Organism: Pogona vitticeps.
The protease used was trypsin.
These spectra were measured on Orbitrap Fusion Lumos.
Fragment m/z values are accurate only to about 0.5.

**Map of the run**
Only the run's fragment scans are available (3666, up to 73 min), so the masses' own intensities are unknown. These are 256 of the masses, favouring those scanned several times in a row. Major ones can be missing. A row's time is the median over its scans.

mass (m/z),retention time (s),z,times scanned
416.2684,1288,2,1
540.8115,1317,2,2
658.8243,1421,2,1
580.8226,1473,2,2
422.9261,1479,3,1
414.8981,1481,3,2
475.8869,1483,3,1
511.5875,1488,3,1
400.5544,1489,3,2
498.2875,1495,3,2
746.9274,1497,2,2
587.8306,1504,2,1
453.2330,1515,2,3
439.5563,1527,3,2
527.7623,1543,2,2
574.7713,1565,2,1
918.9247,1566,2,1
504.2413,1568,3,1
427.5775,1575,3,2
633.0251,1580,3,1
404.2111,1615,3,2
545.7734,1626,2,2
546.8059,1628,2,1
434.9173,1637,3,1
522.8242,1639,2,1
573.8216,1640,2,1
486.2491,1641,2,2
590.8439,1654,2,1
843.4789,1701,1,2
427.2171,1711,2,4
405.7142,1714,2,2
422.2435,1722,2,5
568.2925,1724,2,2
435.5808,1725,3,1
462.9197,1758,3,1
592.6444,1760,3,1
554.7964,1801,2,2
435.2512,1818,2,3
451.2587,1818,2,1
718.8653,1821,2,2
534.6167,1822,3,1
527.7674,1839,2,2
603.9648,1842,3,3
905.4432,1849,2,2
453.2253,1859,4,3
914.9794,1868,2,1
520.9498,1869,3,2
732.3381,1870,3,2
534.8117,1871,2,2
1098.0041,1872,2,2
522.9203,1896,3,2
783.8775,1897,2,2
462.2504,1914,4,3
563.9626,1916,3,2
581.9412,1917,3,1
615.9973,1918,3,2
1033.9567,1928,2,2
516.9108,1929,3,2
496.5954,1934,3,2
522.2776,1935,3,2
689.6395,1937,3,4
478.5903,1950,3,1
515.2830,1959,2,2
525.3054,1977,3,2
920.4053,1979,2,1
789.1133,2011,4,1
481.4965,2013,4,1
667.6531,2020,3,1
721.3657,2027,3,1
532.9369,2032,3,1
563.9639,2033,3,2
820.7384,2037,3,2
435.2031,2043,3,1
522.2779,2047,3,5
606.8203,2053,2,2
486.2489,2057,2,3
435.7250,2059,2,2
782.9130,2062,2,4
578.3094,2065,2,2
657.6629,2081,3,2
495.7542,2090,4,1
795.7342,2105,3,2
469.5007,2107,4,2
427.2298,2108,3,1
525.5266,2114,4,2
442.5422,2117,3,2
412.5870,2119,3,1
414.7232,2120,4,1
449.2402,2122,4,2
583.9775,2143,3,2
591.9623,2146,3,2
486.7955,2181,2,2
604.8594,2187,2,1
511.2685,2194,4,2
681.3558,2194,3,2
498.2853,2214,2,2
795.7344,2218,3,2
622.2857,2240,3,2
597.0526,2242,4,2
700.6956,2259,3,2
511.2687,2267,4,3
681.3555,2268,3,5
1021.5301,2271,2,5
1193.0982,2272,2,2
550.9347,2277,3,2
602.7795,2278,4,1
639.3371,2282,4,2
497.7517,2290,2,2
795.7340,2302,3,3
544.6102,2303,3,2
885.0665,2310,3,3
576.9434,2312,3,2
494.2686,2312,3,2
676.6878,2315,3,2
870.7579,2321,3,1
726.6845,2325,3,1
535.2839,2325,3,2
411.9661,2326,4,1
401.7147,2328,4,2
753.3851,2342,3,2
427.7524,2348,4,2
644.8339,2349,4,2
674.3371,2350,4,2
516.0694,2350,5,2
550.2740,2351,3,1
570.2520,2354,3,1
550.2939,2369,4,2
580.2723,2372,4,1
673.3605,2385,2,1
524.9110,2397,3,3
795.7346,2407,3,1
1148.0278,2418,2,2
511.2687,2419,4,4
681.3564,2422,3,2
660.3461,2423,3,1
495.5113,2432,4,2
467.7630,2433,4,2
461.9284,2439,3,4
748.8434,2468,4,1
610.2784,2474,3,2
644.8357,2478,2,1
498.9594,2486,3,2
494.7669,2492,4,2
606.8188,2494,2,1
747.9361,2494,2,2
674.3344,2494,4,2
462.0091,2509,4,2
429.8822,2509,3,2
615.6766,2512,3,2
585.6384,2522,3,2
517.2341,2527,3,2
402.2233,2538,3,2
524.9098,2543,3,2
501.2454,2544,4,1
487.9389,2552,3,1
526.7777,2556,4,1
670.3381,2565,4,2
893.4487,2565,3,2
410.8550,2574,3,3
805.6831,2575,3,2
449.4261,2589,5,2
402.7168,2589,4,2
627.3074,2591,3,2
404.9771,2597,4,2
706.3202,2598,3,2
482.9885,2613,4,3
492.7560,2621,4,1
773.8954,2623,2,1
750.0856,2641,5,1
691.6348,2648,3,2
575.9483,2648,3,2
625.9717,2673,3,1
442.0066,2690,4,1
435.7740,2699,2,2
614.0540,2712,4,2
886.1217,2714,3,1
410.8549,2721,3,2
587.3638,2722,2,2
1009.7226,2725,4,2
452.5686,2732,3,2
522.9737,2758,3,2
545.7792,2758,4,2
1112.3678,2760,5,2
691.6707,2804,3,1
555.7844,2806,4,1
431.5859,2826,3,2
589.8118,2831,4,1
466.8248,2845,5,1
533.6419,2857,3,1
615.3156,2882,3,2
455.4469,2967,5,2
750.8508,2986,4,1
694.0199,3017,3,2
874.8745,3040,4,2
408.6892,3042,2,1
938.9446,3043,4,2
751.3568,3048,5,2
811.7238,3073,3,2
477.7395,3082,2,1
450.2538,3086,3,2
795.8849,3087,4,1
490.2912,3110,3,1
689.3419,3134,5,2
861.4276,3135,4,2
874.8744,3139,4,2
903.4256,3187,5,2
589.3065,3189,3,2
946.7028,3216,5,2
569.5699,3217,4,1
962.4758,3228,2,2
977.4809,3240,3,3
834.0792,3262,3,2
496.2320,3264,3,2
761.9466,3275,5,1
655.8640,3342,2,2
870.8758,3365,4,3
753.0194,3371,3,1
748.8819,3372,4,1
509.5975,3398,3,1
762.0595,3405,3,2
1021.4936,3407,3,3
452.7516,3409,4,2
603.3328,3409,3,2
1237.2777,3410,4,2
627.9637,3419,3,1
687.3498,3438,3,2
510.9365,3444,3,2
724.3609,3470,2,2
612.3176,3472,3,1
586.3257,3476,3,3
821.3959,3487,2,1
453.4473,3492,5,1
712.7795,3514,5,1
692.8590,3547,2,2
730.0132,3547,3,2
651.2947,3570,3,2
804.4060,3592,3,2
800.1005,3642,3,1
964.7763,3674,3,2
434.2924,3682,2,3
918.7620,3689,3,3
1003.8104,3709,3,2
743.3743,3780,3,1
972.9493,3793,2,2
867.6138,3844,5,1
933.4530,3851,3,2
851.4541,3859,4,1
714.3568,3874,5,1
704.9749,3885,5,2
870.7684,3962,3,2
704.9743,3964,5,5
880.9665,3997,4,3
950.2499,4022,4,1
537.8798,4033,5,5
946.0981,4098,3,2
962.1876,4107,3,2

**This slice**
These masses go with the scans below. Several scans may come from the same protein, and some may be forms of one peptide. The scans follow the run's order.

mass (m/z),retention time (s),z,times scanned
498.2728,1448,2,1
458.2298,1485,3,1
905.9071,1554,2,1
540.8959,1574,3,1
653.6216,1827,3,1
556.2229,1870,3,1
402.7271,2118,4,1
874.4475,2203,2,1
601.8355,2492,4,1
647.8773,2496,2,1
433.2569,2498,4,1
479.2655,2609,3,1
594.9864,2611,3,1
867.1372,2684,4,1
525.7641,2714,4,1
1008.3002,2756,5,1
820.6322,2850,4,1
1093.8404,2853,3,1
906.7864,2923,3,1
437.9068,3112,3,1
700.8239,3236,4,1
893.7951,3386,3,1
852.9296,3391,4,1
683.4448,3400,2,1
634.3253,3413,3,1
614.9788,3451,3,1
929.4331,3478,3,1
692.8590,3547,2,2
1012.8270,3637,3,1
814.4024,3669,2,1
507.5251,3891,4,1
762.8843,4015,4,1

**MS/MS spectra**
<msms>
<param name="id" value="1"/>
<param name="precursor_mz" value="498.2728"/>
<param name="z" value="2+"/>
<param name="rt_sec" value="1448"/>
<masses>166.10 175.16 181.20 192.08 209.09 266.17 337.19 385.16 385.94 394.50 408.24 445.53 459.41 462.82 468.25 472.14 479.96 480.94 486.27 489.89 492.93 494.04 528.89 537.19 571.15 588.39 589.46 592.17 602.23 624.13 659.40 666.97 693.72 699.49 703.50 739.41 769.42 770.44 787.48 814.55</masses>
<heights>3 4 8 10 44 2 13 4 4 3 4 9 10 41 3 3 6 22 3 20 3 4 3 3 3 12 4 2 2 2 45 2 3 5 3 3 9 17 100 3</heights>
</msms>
Proposed peptide: AHQAEGKVR, probability 99%
Protein: Peroxiredoxin-5 (PRDX5, A0A6J0UH51)
Peaks accounted for:
787.48: y7
659.40: y6
209.09: b2
462.82: y8^2
770.44: y7-NH3
337.19: b3
588.39: y5
459.41: y4
192.08: b2-NH3
769.42: y7-H2O
181.20: a2
408.24: b4
175.16: y1
589.46: y5 13C
537.19: b5

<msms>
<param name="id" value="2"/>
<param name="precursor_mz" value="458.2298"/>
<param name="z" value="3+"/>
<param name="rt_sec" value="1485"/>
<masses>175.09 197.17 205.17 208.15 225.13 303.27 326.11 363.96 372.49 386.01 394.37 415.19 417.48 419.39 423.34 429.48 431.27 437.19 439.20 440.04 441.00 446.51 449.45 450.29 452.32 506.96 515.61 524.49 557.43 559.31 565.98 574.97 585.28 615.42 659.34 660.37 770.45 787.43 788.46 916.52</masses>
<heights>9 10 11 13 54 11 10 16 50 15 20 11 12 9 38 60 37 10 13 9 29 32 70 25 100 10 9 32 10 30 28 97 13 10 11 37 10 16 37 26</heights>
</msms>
Proposed peptide: SHTMQQTKQQR, probability 99%
Protein: Oxidation resistance protein 1 (OXR1, A0ABM5GCJ1)
Peaks accounted for:
452.32: prec-H2O^3
574.97: y9^2
429.48: y10^3
225.13: b2
660.37: y5
431.27: y3
788.46: y6
524.49: y8^2
559.31: y4
565.98: y9-H2O^2
916.52: y7
585.28: b5
439.20: b4-H2O
303.27: y2
770.45: y6-H2O
197.17: a2
326.11: b3
175.09: y1

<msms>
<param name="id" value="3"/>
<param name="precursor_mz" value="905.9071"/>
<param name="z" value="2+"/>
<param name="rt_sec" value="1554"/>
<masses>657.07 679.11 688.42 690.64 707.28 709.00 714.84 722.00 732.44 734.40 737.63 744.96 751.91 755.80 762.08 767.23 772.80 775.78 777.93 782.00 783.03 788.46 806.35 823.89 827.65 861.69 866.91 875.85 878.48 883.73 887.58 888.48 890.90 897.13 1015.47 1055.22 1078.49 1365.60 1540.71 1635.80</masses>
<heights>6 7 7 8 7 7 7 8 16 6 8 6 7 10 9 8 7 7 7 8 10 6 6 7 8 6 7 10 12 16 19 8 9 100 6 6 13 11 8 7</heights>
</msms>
Proposed peptide: NRTYSSSGSSGGSHPSSR, probability 90%
Protein: Abl interactor 2 isoform X1 (ABI2, A0ABM5EN77)
Peaks accounted for:
897.13: prec-H2O^2
1365.60: b14
762.08: y16-H2O^2
1540.71: y16
1015.47: y11

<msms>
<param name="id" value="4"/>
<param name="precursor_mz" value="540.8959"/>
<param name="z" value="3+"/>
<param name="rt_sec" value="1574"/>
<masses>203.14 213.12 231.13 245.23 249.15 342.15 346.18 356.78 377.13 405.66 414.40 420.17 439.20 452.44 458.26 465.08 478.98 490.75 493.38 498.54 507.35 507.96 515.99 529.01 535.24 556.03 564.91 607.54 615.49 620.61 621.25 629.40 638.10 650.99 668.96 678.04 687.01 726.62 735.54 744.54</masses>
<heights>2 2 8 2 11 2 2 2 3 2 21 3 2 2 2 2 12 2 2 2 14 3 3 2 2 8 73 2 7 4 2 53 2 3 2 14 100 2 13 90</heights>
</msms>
Proposed peptide: no confident match

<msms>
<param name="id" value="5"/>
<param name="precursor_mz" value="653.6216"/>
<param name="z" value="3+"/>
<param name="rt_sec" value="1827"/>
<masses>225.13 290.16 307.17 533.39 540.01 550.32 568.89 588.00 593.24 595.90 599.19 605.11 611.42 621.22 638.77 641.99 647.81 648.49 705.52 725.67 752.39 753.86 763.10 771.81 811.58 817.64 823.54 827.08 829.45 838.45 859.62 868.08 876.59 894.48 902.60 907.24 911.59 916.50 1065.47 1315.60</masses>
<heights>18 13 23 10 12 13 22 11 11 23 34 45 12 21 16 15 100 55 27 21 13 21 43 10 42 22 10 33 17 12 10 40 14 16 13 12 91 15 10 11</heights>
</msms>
Proposed peptide: HSIPRESSPSESDDKC(cam)Q, probability 99%
Protein: Chloride channel protein 2 (CLCN2, A0ABM5G3Z1)
Peaks accounted for:
911.59: y16^2
763.10: y13^2 or b14^2
811.58: y14^2
868.08: y15^2
827.08: b15^2
705.52: b13^2
307.17: y2
753.86: b14-H2O^2 or y13-H2O^2
225.13: b2
894.48: b8
638.77: b12-H2O^2
752.39: y6
290.16: y2-NH3
550.32: y4
902.60: y16-H2O^2
907.24: b16^2
540.01: b10^2
611.42: y11-H2O^2
533.39: y9^2
1065.47: y9

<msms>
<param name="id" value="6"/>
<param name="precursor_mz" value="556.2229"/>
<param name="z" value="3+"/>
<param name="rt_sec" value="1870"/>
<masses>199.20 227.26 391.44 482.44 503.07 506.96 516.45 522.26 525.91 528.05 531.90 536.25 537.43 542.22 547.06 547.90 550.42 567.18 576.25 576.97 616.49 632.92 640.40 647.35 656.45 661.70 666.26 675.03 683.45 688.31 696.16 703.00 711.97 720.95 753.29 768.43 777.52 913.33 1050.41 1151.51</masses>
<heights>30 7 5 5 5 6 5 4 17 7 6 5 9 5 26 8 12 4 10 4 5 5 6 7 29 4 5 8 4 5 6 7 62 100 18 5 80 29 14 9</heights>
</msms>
Proposed peptide: IIEC(cam)THC(cam)GC(cam)RGC(cam)SG, probability 99%
Protein: Protein BUD31 homolog (BUD31, A0A6J0UYF3)
Peaks accounted for:
720.95: y12^2
777.52: y13^2
711.97: y12-H2O^2
199.20: a2
656.45: y11^2
913.33: y8
753.29: y7
525.91: y9^2
1050.41: y9
550.42: prec-H2O^3
576.25: y10^2
1151.51: y10
227.26: b2
647.35: y11-H2O^2
696.16: y6
768.43: y13-H2O^2
536.25: y5

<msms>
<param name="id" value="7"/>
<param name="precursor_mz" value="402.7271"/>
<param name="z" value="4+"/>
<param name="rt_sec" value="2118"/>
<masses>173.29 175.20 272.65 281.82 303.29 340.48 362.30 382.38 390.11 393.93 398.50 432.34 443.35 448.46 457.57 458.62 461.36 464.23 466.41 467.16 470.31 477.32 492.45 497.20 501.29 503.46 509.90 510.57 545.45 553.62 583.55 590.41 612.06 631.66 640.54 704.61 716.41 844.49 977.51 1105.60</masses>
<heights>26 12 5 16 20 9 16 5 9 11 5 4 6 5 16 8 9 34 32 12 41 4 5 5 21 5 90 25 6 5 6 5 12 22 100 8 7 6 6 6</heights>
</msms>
Proposed peptide: unassigned

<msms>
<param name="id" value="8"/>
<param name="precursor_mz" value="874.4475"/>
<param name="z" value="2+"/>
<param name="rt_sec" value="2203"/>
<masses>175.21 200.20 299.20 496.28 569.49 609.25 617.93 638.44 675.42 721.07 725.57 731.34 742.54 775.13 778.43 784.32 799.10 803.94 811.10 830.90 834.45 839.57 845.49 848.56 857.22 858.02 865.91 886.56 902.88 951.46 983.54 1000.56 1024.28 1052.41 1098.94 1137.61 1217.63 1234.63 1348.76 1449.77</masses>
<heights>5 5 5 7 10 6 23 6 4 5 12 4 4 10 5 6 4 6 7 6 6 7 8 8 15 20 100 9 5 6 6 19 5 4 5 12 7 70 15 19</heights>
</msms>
Proposed peptide: QAVTNPHNTFYATKR, probability 99%
Protein: Stress-70 protein, mitochondrial (HSPA9, A0A6J0TP95)
Peaks accounted for:
865.91: prec-H2O^2
1234.63: y10
617.93: y10^2
1449.77: y12
1000.56: y8
1348.76: y11
725.57: y12^2
1137.61: y9
569.49: y9^2
775.13: y13^2
886.56: y7
845.49: b8-NH3
1217.63: y10-NH3
496.28: b5-H2O
834.45: a8
638.44: y5
983.54: y8-NH3
299.20: b3
175.21: y1
200.20: b2
731.34: b7-NH3

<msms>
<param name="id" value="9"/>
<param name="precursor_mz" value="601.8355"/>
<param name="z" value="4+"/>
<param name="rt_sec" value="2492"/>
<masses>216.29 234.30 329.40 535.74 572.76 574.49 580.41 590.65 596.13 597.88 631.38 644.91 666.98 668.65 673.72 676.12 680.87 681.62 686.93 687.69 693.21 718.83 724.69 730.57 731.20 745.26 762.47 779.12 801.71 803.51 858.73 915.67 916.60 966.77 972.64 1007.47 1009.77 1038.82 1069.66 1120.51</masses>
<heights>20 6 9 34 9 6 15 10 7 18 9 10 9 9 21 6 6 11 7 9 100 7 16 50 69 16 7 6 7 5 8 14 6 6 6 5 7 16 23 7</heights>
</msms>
Proposed peptide: unknown

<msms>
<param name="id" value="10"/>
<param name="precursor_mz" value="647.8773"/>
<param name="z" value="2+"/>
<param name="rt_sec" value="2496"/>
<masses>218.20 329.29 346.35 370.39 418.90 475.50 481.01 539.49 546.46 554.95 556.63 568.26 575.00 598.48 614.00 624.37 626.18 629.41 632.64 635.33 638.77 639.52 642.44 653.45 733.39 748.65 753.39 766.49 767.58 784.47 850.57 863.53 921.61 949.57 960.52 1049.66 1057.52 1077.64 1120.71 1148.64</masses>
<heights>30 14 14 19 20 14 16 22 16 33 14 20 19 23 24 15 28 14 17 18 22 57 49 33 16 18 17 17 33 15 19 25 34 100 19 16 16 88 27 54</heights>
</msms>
Proposed peptide: unknown

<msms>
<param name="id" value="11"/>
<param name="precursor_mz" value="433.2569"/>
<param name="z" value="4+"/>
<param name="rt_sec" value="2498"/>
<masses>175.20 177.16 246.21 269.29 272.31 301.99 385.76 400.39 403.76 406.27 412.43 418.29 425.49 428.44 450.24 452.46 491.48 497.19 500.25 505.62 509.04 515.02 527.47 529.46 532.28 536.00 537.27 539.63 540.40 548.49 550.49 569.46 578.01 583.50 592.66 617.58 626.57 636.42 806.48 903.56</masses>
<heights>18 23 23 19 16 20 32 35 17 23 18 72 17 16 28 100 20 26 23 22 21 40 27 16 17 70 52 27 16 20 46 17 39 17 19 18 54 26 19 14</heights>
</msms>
Proposed peptide: LKTNKELPGLVHQPR, probability 99%
Protein: Uncharacterized protein C1orf21 homolog (C4H1orf21, A0A6J0TXJ7)
Peaks accounted for:
452.46: y8^2
537.27: y4
400.39: y3
497.19: y13^3
636.42: y5
509.04: y9^2
491.48: b9^2
301.99: y8^3
269.29: y4^2
806.48: y7
175.20: y1
425.49: y11^3
403.76: y7^2
272.31: y2
903.56: y8

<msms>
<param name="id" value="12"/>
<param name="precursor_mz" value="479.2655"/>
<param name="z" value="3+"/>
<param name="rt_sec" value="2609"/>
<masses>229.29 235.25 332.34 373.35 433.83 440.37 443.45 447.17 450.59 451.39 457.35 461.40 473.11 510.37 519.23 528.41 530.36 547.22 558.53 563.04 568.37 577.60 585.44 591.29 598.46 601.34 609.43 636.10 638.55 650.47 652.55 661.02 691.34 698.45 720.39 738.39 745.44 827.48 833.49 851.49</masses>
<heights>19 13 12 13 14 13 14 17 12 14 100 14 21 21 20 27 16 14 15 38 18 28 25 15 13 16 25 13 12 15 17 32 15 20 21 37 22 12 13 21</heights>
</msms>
Proposed peptide: HPFQVELQPGKR, probability 99%
Protein: CDGSH iron-sulfur domain-containing protein 3, mitochondrial (CISD3, A0A6J0T2S2)
Peaks accounted for:
457.35: y4
738.39: b6
585.44: y5
609.43: b5
510.37: b4
851.49: b7
720.39: b6-H2O
698.45: y6
229.29: y4^2
568.37: y5-NH3
601.34: y10^2
558.53: b10-H2O^2
235.25: b2
833.49: b7-H2O
827.48: y7

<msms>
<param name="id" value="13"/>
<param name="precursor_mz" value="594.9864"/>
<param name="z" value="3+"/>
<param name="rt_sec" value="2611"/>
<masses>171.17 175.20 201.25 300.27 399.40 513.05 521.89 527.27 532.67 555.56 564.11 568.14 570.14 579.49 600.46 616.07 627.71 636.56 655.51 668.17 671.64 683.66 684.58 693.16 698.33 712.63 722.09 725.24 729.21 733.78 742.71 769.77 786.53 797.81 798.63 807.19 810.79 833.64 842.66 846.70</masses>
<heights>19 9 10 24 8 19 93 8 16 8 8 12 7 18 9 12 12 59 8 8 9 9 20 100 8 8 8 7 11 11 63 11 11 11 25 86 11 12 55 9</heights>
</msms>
Proposed peptide: VAEVLNDPESIERRR, probability 99%
Protein: Kinesin light chain (KLC1, A0A6J0UV87)
Peaks accounted for:
693.16: y11^2
521.89: y8^2
807.19: y13^2
742.71: y12^2
636.56: y10^2
842.66: y14^2
300.27: b3
171.17: b2
579.49: y9^2
616.07: y4
729.21: y5
175.20: y1
570.14: y9-H2O^2

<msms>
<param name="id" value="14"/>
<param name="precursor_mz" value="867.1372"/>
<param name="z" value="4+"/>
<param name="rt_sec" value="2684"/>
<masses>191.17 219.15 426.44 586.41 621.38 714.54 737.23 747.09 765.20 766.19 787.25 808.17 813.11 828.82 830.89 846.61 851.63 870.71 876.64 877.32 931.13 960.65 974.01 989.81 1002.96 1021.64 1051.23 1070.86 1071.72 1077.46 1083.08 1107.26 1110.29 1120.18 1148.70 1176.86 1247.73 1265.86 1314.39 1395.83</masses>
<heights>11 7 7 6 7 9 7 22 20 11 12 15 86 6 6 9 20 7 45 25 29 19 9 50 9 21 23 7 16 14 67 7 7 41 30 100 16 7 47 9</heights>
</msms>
Proposed peptide: M(ox)APSGSEYPGDGSAESRDYVAENEVHQSPGGIR, probability 98%
Protein: Rabphilin-3A (RPH3A, A0A6J0UEG4)
Peaks accounted for:
1083.08: y31^3
989.81: b28^3
1314.39: y25^2
876.64: y25^3
931.13: y26^3
877.32: y16-H2O^2 or y16-NH3^2
1051.23: y30^3
747.09: y14^2
851.63: y8
191.17: a2
974.01: y27^3
714.54: y7
1002.96: y28^3
1395.83: y26^2
219.15: b2
426.44: y8^2
1265.86: y24^2
586.41: y6
828.82: y15^2

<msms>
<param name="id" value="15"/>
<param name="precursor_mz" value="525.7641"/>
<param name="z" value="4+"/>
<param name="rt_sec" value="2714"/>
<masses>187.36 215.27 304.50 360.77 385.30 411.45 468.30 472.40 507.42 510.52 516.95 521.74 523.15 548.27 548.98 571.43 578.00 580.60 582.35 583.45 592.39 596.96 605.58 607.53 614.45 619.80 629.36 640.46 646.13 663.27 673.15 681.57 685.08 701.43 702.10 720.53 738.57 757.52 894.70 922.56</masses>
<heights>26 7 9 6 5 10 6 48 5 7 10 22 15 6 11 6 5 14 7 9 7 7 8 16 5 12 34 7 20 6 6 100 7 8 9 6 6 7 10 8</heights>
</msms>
Proposed peptide: QSPGDDVYSTKSDLPVHVR, probability 99%
Protein: Centrosomal protein of 170 kDa protein B isoform X1 (CEP170B, A0ABM5FBR9)
Peaks accounted for:
681.57: b7-H2O or b13-H2O^2
629.36: y17^3
521.74: prec-H2O^4
607.53: y5
619.80: y11^2
516.95: b10-H2O^2 or y9-H2O^2
411.45: y3
894.70: y16^2
304.50: y5^2
583.45: b6-NH3
701.43: y12^2
922.56: y8
596.96: y16^3
582.35: b6-H2O
510.52: y4
360.77: y6^2
738.57: b14-H2O^2
720.53: y6

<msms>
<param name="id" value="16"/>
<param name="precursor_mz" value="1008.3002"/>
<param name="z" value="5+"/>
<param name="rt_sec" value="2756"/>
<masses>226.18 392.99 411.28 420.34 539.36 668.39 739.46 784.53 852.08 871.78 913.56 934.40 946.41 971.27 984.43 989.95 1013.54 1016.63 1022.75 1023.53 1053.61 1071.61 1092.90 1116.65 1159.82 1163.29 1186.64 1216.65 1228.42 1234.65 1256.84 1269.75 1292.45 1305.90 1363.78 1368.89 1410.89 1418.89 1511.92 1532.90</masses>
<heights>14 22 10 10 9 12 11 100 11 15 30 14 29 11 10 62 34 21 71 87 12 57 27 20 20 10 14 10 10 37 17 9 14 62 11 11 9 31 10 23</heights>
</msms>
Proposed peptide: none found

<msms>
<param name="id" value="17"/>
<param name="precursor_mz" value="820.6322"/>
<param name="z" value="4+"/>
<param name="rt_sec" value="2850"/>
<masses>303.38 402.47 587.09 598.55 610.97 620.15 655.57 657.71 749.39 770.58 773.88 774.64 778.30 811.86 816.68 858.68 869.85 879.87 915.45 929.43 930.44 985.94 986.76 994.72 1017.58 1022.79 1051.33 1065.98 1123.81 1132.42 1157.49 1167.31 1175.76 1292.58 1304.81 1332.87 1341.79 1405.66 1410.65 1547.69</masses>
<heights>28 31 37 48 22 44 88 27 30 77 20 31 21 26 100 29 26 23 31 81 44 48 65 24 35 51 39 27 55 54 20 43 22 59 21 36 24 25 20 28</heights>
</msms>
Proposed peptide: QSC(cam)SQERPQNLVHPNVIC(cam)DSC(cam)DGPVVGAR, probability 90%
Protein: Sequestosome-1 isoform X1 (SQSTM1, A0A6J0SQ06)
Peaks accounted for:
655.57: y7
770.58: y8
1292.58: y12
1132.42: b19^2 or y11
598.55: y6
1051.33: y28^3
1332.87: b23-H2O^2
1017.58: y10
402.47: y4
858.68: y16^2
303.38: y3
1405.66: y13
994.72: b17^2
1341.79: b23^2
1175.76: b20^2
1410.65: b12-NH3

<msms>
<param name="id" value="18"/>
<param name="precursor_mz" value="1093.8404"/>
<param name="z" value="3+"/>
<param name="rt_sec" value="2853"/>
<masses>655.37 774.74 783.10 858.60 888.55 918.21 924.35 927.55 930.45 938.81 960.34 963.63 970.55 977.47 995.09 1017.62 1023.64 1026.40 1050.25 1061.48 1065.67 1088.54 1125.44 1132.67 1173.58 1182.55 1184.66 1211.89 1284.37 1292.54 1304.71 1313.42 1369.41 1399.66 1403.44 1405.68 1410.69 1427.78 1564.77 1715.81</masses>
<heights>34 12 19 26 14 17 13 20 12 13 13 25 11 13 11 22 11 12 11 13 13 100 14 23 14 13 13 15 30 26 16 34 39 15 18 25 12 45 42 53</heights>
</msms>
The same neutral mass as scan 17, at another charge and at about the same time. The peaks in common include that scan's y7, y10, y12, y13 and y16^2.
Proposed peptide: QSC(cam)SQERPQNLVHPNVIC(cam)DSC(cam)DGPVVGAR, probability 90%
Protein: Sequestosome-1 isoform X1 (SQSTM1, A0A6J0SQ06)
Peaks accounted for:
1715.81: y16
1427.78: b12
1564.77: b13
1313.42: b22^2
655.37: y7
858.60: y16^2
1292.54: y12
1405.68: y13
1132.67: y11
1017.62: y10
783.10: b13^2
918.21: y17-H2O^2
1399.66: a12
888.55: b15^2
1065.67: b18-H2O^2
960.34: b25^3
930.45: y9
1410.69: b12-NH3

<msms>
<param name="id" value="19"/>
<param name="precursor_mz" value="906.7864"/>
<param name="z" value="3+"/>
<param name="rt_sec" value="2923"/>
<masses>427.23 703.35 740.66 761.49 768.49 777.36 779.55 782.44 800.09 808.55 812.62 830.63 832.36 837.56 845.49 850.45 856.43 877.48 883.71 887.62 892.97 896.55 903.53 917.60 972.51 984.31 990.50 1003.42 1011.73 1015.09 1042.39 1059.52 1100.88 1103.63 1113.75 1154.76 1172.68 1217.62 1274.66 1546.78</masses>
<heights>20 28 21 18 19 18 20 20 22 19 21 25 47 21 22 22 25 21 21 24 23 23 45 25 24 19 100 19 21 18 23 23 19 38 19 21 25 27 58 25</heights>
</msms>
Proposed peptide: EFQQKQQAALGSQGNLSAEVEAQTR, probability 90%
Protein: V-type proton ATPase subunit G (ATP6V1G2, A0A6J0V1K6)
Peaks accounted for:
990.50: y9
1274.66: y12
832.36: y7
903.53: y8
1103.63: y10
703.35: y6
1217.62: y11
917.60: b7
1172.68: b10
830.63: y16^2
1546.78: y15
972.51: y9-H2O
1059.52: b9
808.55: b15^2
1113.75: b21-H2O^2

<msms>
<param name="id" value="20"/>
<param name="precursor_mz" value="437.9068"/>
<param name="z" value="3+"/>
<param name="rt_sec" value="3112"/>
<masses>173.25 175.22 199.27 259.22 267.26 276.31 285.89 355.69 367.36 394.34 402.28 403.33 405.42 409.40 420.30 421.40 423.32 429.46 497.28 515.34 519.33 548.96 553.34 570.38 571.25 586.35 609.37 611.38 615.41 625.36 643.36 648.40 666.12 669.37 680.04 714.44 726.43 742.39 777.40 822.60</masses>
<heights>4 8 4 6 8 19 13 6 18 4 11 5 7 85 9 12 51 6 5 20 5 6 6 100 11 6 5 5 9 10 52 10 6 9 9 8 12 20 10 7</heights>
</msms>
Proposed peptide: KLASDAGVFFTR, probability 99%
Protein: Endophilin-B2 (SH3GLB2, A0ABM5F774)
Peaks accounted for:
570.38: y4
643.36: b7
423.32: y3
515.34: b5
742.39: b8
276.31: y2
285.89: y4^2
726.43: y6
571.25: y4 13C
625.36: b7-H2O
669.37: y5
175.22: y1
586.35: b6
259.22: y2-NH3
553.34: y4-NH3
497.28: b5-H2O

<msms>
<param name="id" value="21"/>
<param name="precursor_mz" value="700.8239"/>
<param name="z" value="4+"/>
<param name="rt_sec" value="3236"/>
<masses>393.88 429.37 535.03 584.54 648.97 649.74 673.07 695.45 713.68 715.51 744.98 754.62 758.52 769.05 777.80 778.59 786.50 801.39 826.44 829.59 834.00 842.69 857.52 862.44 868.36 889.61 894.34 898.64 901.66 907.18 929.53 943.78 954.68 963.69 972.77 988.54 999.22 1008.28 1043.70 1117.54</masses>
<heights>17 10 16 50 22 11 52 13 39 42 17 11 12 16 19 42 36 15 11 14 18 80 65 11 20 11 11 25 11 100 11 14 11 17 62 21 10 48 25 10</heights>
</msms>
Proposed peptide: RLDGAAMAAMEEEEEVAQDRAQHSR, probability 99%
Protein: FERM, ARHGEF and pleckstrin domain-containing protein 1 (FARP1, A0ABM5FZD6)
Peaks accounted for:
907.18: y15^2
842.69: y14^2
857.52: b9
972.77: y16^2
584.54: b6 or y10^2
1008.28: y17^2
715.51: b7
713.68: y12^2
786.50: b8
1043.70: y18^2
648.97: y11^2 or y16^3
988.54: b10
393.88: b8^2
963.69: y16-H2O^2
769.05: y13-H2O^2
535.03: y9^2
758.52: a8
754.62: y6
999.22: y17-H2O^2
1117.54: b11
429.37: b9^2

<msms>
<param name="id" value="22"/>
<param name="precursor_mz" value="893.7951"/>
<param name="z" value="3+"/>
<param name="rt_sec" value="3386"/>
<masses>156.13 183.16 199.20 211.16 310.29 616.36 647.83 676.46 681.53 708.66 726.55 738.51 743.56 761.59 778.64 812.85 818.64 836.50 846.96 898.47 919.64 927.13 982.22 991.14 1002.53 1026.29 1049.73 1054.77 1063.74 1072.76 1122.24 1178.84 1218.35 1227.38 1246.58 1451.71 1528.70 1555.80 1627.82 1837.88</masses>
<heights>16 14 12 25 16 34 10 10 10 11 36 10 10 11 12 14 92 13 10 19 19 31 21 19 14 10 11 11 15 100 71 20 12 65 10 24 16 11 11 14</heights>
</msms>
Proposed peptide: LLPLVYQC(cam)QIPREGNPGQPYSLH, probability 99%
Protein: Glutaredoxin-2, mitochondrial (GLRX2, A0A6J0TC95)
Peaks accounted for:
1072.76: y18^2
818.64: y21^3
1122.24: y19^2
1227.38: y21^2
726.55: y13^2
616.36: y5
927.13: y16^2
1451.71: y13
982.22: y17-H2O^2
1178.84: y20^2
898.47: y8
991.14: y17^2
156.13: y1
1063.74: y18-H2O^2
199.20: a2
1218.35: y21-H2O^2
846.96: y15^2
681.53: b6-H2O

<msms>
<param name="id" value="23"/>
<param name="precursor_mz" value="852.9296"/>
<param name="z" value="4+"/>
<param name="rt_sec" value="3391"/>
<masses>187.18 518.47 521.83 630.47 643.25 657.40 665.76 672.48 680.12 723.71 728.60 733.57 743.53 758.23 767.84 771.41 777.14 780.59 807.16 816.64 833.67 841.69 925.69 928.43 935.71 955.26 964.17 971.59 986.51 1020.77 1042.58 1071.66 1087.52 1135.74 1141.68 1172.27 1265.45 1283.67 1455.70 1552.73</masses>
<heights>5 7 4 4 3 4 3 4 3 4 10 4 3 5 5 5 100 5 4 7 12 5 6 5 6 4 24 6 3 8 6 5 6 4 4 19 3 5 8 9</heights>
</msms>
Proposed peptide: ATKSPDEGAETPVYLALLPPGAEGPHGQYVSEK, probability 90%
Protein: carbonyl reductase (NADPH) (LOC110076832, A0A6J0TFR2)
Peaks accounted for:
777.14: y15^2
833.67: y16^2
728.60: y14^2
1552.73: y15
1455.70: y14
1087.52: b11
925.69: y18^2
780.59: b15^2
680.12: y13^2
986.51: b10

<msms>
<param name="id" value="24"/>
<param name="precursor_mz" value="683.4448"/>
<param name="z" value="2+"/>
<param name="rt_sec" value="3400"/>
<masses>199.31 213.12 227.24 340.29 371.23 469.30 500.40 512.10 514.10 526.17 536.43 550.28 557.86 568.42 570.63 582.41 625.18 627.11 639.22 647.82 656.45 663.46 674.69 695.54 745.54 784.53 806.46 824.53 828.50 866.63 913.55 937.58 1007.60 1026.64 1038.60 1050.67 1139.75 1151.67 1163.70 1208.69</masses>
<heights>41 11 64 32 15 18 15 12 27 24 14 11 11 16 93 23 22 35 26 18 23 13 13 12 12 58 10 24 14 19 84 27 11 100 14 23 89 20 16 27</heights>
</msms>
Proposed peptide: LLLLEKRPSLLA, probability 99%
Protein: Uncharacterized protein KIAA0040 homolog (KIAA0040, A0ABM5G9I5)
Peaks accounted for:
1026.64: y9
570.63: y10^2
1139.75: y10
913.55: y8
227.24: b2
784.53: y7
199.31: a2
627.11: y11^2
340.29: b3
514.10: y9^2
1050.67: b9
656.45: y6
582.41: b5
866.63: b7
1163.70: b10
500.40: y5
674.69: prec-H2O^2

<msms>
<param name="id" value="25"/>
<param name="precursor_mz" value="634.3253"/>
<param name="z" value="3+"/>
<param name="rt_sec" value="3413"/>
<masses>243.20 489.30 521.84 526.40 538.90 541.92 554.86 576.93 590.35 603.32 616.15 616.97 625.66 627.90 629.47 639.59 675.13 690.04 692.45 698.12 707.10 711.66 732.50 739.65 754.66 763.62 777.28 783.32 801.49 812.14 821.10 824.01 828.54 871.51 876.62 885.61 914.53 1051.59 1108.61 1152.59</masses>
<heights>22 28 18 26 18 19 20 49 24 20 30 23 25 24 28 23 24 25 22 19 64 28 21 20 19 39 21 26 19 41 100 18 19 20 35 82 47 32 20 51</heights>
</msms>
Proposed peptide: SMAARGNLIHTPYLDEL, probability 99%
Protein: Cytochrome b-c1 complex subunit 2, mitochondrial (UQCRC2, A0A6J0U360)
Peaks accounted for:
821.10: b15^2
885.61: b16^2
707.10: b13^2
1152.59: b11
576.93: b11^2
914.53: b9
812.14: b15-H2O^2
763.62: b14^2
876.62: b16-H2O^2
1051.59: b10
489.30: y4
526.40: b10^2
625.66: b12^2
243.20: y2-H2O
541.92: y9-H2O^2 or b15-H2O^3
698.12: b13-H2O^2
754.66: b14-H2O^2
801.49: b8

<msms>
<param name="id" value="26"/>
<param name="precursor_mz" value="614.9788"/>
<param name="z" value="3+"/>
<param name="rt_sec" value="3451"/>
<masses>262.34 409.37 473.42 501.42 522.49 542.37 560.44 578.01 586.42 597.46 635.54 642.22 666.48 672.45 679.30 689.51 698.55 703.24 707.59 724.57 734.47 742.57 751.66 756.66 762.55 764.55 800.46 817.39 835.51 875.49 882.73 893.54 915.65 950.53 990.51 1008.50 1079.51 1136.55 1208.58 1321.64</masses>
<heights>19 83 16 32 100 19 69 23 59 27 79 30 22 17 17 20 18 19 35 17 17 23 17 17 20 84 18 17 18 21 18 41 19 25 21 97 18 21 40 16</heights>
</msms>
Proposed peptide: SKSTGVFQDEELLFSR, probability 99%
Protein: WASH complex subunit 2A-like isoform X1 (LOC110087776, A0A6J0UX68)
Peaks accounted for:
522.49: y4
1008.50: y8
764.55: y6
409.37: y3
635.54: y5
560.44: b6
586.42: y15^3
893.54: y7
1208.58: b11
707.59: b7
950.53: b9
1136.55: y9
875.49: y7-H2O
689.51: b7-H2O
542.37: b6-H2O
262.34: y2
835.51: b8
1079.51: b10
1321.64: b12

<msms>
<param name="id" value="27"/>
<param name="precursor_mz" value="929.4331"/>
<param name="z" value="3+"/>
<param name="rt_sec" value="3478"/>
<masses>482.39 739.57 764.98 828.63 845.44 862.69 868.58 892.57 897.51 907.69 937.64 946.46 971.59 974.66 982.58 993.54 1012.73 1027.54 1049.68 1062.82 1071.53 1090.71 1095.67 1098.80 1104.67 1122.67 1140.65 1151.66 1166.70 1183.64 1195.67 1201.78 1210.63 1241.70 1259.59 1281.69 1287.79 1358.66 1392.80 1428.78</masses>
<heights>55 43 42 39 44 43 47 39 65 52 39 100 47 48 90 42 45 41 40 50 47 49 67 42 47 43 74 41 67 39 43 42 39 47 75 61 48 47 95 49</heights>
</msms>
Proposed peptide: HFSQSEETPSEVFDALNEEQPLPR, probability 99%
Protein: Ral GTPase-activating protein subunit alpha-1 isoform X1 (RALGAPA1, A0ABM5FAN7)
Peaks accounted for:
946.46: b8
982.58: y8
1259.59: b11
1166.70: y10
1095.67: y9
1281.69: y11
482.39: y4
1428.78: y12
868.58: y7
1358.66: b12
971.59: y17^2
845.44: b7
739.57: y6
1201.78: b21^2

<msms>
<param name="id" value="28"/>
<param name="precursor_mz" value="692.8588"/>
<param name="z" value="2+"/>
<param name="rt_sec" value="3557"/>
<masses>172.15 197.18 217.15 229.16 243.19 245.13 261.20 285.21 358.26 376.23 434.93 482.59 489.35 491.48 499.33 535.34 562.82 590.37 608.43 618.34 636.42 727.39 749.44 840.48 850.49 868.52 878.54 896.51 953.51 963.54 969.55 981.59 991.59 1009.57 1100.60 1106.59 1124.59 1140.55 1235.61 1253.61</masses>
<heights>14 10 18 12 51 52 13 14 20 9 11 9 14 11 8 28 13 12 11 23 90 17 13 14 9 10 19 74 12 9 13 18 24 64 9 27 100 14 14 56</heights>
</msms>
Relative to scan 25, this peptide measures about 516.25 Da lighter. Recurring here: scan 25's y4. Shifted by that mass, divided by the ion's charge: scan 25's b8 to 285.21 (b3 here), b10 to 535.34 (b5 here), b11 to 636.42 (b6 here), b15^2 to 562.82 (b10^2 here).
Proposed peptide: GNLIHTPYLDEL, probability 99%
Protein: Cytochrome b-c1 complex subunit 2, mitochondrial (UQCRC2, A0A6J0U360)
Peaks accounted for:
1124.59: b10
636.42: b6
896.51: b8
1009.57: b9
1253.61: b11
243.19: y2-H2O
535.34: b5
1106.59: b10-H2O
991.59: b9-H2O
618.34: b6-H2O
358.26: y3-H2O or b7-H2O^2
878.54: b8-H2O
981.59: a9
1235.61: b11-H2O
172.15: b2
285.21: b3
489.35: y4
261.20: y2
749.44: y6
562.82: b10^2
969.55: y8-H2O
608.43: a6
868.52: a8
376.23: y3
850.49: y7
1100.60: y9

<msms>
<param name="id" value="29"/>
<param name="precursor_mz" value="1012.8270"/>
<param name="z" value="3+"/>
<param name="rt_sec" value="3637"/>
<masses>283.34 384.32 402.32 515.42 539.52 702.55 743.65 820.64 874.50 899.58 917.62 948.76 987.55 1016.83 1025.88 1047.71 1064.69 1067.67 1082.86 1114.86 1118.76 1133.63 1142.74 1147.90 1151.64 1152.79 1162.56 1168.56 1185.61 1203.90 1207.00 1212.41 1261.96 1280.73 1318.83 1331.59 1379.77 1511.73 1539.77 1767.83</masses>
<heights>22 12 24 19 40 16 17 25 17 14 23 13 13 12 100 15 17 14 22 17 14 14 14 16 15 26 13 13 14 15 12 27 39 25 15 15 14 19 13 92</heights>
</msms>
Proposed peptide: SGDAAIVEMIPGKPMC(cam)VESFSQYPPLGR, probability 99%
Protein: Elongation factor 1-alpha (EEF1A2, A0ABM5G5B4)
Peaks accounted for:
1025.88: y18^2
1767.83: y15
539.52: y5
1261.96: y22^2
1212.41: y21^2
1280.73: y11
820.64: b16-H2O^2
402.32: b5
917.62: y8
515.42: b6
1064.69: y9
874.50: b9
1147.90: y20^2
702.55: y6
1151.64: y10
1047.71: y9-NH3
1067.67: b11-NH3
899.58: y8-H2O
1133.63: y10-H2O
1379.77: y12
1539.77: y13
948.76: y16^2
1016.83: y18-H2O^2
384.32: b5-H2O

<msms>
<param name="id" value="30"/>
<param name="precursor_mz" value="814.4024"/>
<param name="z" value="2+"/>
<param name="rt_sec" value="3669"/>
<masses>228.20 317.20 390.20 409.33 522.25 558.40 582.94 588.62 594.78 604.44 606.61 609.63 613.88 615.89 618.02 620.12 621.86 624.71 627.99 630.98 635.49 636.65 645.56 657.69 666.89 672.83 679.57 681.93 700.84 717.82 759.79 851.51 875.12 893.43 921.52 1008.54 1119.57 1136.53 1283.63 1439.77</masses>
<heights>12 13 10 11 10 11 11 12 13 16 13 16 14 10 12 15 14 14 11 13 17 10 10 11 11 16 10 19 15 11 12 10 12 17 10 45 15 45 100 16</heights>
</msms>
Against scan 26, the neutral mass is about 215.12 Da lighter. Recurring here: that scan's y3, y4, y5, y7, y8 and y9.
Proposed peptide: STGVFQDEELLFSR, probability 99%
Protein: WASH complex subunit 2A-like isoform X1 (LOC110087776, A0A6J0UX68)
Peaks accounted for:
1283.63: y10
1136.53: y9
1008.54: y8
635.49: y5
893.43: y7
1439.77: y12
1119.57: y9-NH3
317.20: a4
228.20: b3-H2O
409.33: y3
522.25: y4

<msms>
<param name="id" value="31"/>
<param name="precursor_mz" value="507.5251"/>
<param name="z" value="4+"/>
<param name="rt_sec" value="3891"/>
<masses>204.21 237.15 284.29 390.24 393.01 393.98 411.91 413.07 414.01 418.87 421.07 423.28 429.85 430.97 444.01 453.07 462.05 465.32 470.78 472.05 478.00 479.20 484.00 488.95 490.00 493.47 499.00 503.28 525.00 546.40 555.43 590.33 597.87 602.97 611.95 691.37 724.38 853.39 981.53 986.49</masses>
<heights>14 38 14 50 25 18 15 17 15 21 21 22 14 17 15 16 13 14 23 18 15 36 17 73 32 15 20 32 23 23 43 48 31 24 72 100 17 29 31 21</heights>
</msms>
Proposed peptide: VHWTAEEKQLITSLWGK selected as M+1, probability 99%
Protein: Hemoglobin subunit beta-1-like (LOC110078124, A0A6J0TGC1) (or a close relative)
Peaks accounted for:
691.37: y6
611.95: b10^2
390.24: y3
590.33: y5
555.43: b9^2
237.15: b2
503.28: y4
981.53: b8
853.39: b7
546.40: b9-H2O^2 or b14^3
423.28: b3
724.38: b6
478.00: y12^3
204.21: y2

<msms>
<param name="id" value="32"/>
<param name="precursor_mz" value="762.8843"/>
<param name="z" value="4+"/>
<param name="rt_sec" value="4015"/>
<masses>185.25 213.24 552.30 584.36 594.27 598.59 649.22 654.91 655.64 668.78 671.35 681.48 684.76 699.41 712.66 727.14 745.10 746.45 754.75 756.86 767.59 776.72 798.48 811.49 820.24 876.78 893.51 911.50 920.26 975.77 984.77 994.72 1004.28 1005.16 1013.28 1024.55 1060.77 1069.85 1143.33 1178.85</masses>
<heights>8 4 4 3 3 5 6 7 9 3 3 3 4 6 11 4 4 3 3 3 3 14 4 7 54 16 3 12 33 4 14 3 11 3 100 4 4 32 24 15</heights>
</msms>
Proposed peptide: VLDSDYAFIGESISQDLAVARHC(cam)NLVR, probability 99%
Protein: Glutamate receptor (LOC110088229, A0A6J0V3G7)
Peaks accounted for:
1013.28: y18^2
820.24: y14^2
920.26: y16^2
1069.85: y19^2
1143.33: y20^2
876.78: y15^2
1178.85: y21^2
984.77: y17^2
776.72: y13^2
911.50: b8
712.66: y12^2
185.25: a2
654.91: y11^2
598.59: y10^2
1024.55: b9
1060.77: y19-H2O^2
798.48: y6
213.24: b2
767.59: y13-H2O^2
746.45: b7-H2O
893.51: b8-H2O

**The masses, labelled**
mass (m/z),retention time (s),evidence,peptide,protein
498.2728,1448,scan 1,AHQAEGKVR,PRDX5
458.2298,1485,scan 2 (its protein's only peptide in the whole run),SHTMQQTKQQR,OXR1 (rests on one peptide)
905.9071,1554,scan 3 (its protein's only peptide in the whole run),NRTYSSSGSSGGSHPSSR,ABI2 (rests on one peptide)
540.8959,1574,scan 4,unknown,-
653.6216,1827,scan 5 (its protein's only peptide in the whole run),HSIPRESSPSESDDKC(cam)Q,CLCN2 (rests on one peptide)
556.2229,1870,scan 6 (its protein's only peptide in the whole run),IIEC(cam)THC(cam)GC(cam)RGC(cam)SG,BUD31 (rests on one peptide)
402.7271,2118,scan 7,unknown,-
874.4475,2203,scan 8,QAVTNPHNTFYATKR,HSPA9
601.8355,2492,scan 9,unknown,-
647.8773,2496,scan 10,unknown,-
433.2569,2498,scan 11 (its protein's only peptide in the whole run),LKTNKELPGLVHQPR,C4H1orf21 (rests on one peptide)
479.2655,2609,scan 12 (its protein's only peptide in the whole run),HPFQVELQPGKR,CISD3 (rests on one peptide)
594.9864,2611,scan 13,VAEVLNDPESIERRR,KLC1
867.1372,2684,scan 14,M(ox)APSGSEYPGDGSAESRDYVAENEVHQSPGGIR,RPH3A
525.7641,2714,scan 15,QSPGDDVYSTKSDLPVHVR,CEP170B
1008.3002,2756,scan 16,unknown,-
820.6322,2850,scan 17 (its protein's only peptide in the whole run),QSC(cam)SQERPQNLVHPNVIC(cam)DSC(cam)DGPVVGAR,SQSTM1 (rests on one peptide)
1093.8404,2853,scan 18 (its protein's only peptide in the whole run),QSC(cam)SQERPQNLVHPNVIC(cam)DSC(cam)DGPVVGAR,SQSTM1 (rests on one peptide)
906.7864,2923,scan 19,EFQQKQQAALGSQGNLSAEVEAQTR,ATP6V1G2
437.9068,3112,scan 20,KLASDAGVFFTR,SH3GLB2
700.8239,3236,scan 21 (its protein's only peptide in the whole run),RLDGAAMAAMEEEEEVAQDRAQHSR,FARP1 (rests on one peptide)
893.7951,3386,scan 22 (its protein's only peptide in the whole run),LLPLVYQC(cam)QIPREGNPGQPYSLH,GLRX2 (rests on one peptide)
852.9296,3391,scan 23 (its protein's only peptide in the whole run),ATKSPDEGAETPVYLALLPPGAEGPHGQYVSEK,carbonyl reductase (NADPH) (A0A6J0TFR2) (rests on one peptide)
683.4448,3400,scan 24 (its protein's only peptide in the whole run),LLLLEKRPSLLA,Uncharacterized protein KIAA0040 homolog (A0ABM5G9I5) (rests on one peptide)
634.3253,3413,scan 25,SMAARGNLIHTPYLDEL,UQCRC2
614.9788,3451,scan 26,SKSTGVFQDEELLFSR,WASH complex subunit 2A-like isoform X1 (A0A6J0UX68)
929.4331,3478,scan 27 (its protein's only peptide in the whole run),HFSQSEETPSEVFDALNEEQPLPR,RALGAPA1 (rests on one peptide)
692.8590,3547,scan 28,GNLIHTPYLDEL,UQCRC2
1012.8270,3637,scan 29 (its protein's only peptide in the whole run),SGDAAIVEMIPGKPMC(cam)VESFSQYPPLGR,EEF1A2 (rests on one peptide)
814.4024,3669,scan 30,STGVFQDEELLFSR,WASH complex subunit 2A-like isoform X1 (A0A6J0UX68)
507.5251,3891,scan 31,VHWTAEEKQLITSLWGK selected as M+1,Hemoglobin subunit beta-1-like (A0A6J0TGC1) (or a close relative)
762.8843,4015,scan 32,VLDSDYAFIGESISQDLAVARHC(cam)NLVR,Glutamate receptor (A0A6J0V3G7)

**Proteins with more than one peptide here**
- Scans 25 and 28: 2 peptides of Cytochrome b-c1 complex subunit 2, mitochondrial (UQCRC2, A0A6J0U360). These scans cover residues 441-457 of its 457 residues.
- Scans 26 and 30: 2 peptides of WASH complex subunit 2A-like isoform X1 (LOC110087776, A0A6J0UX68). These scans cover residues 764-779 of its 1228 residues.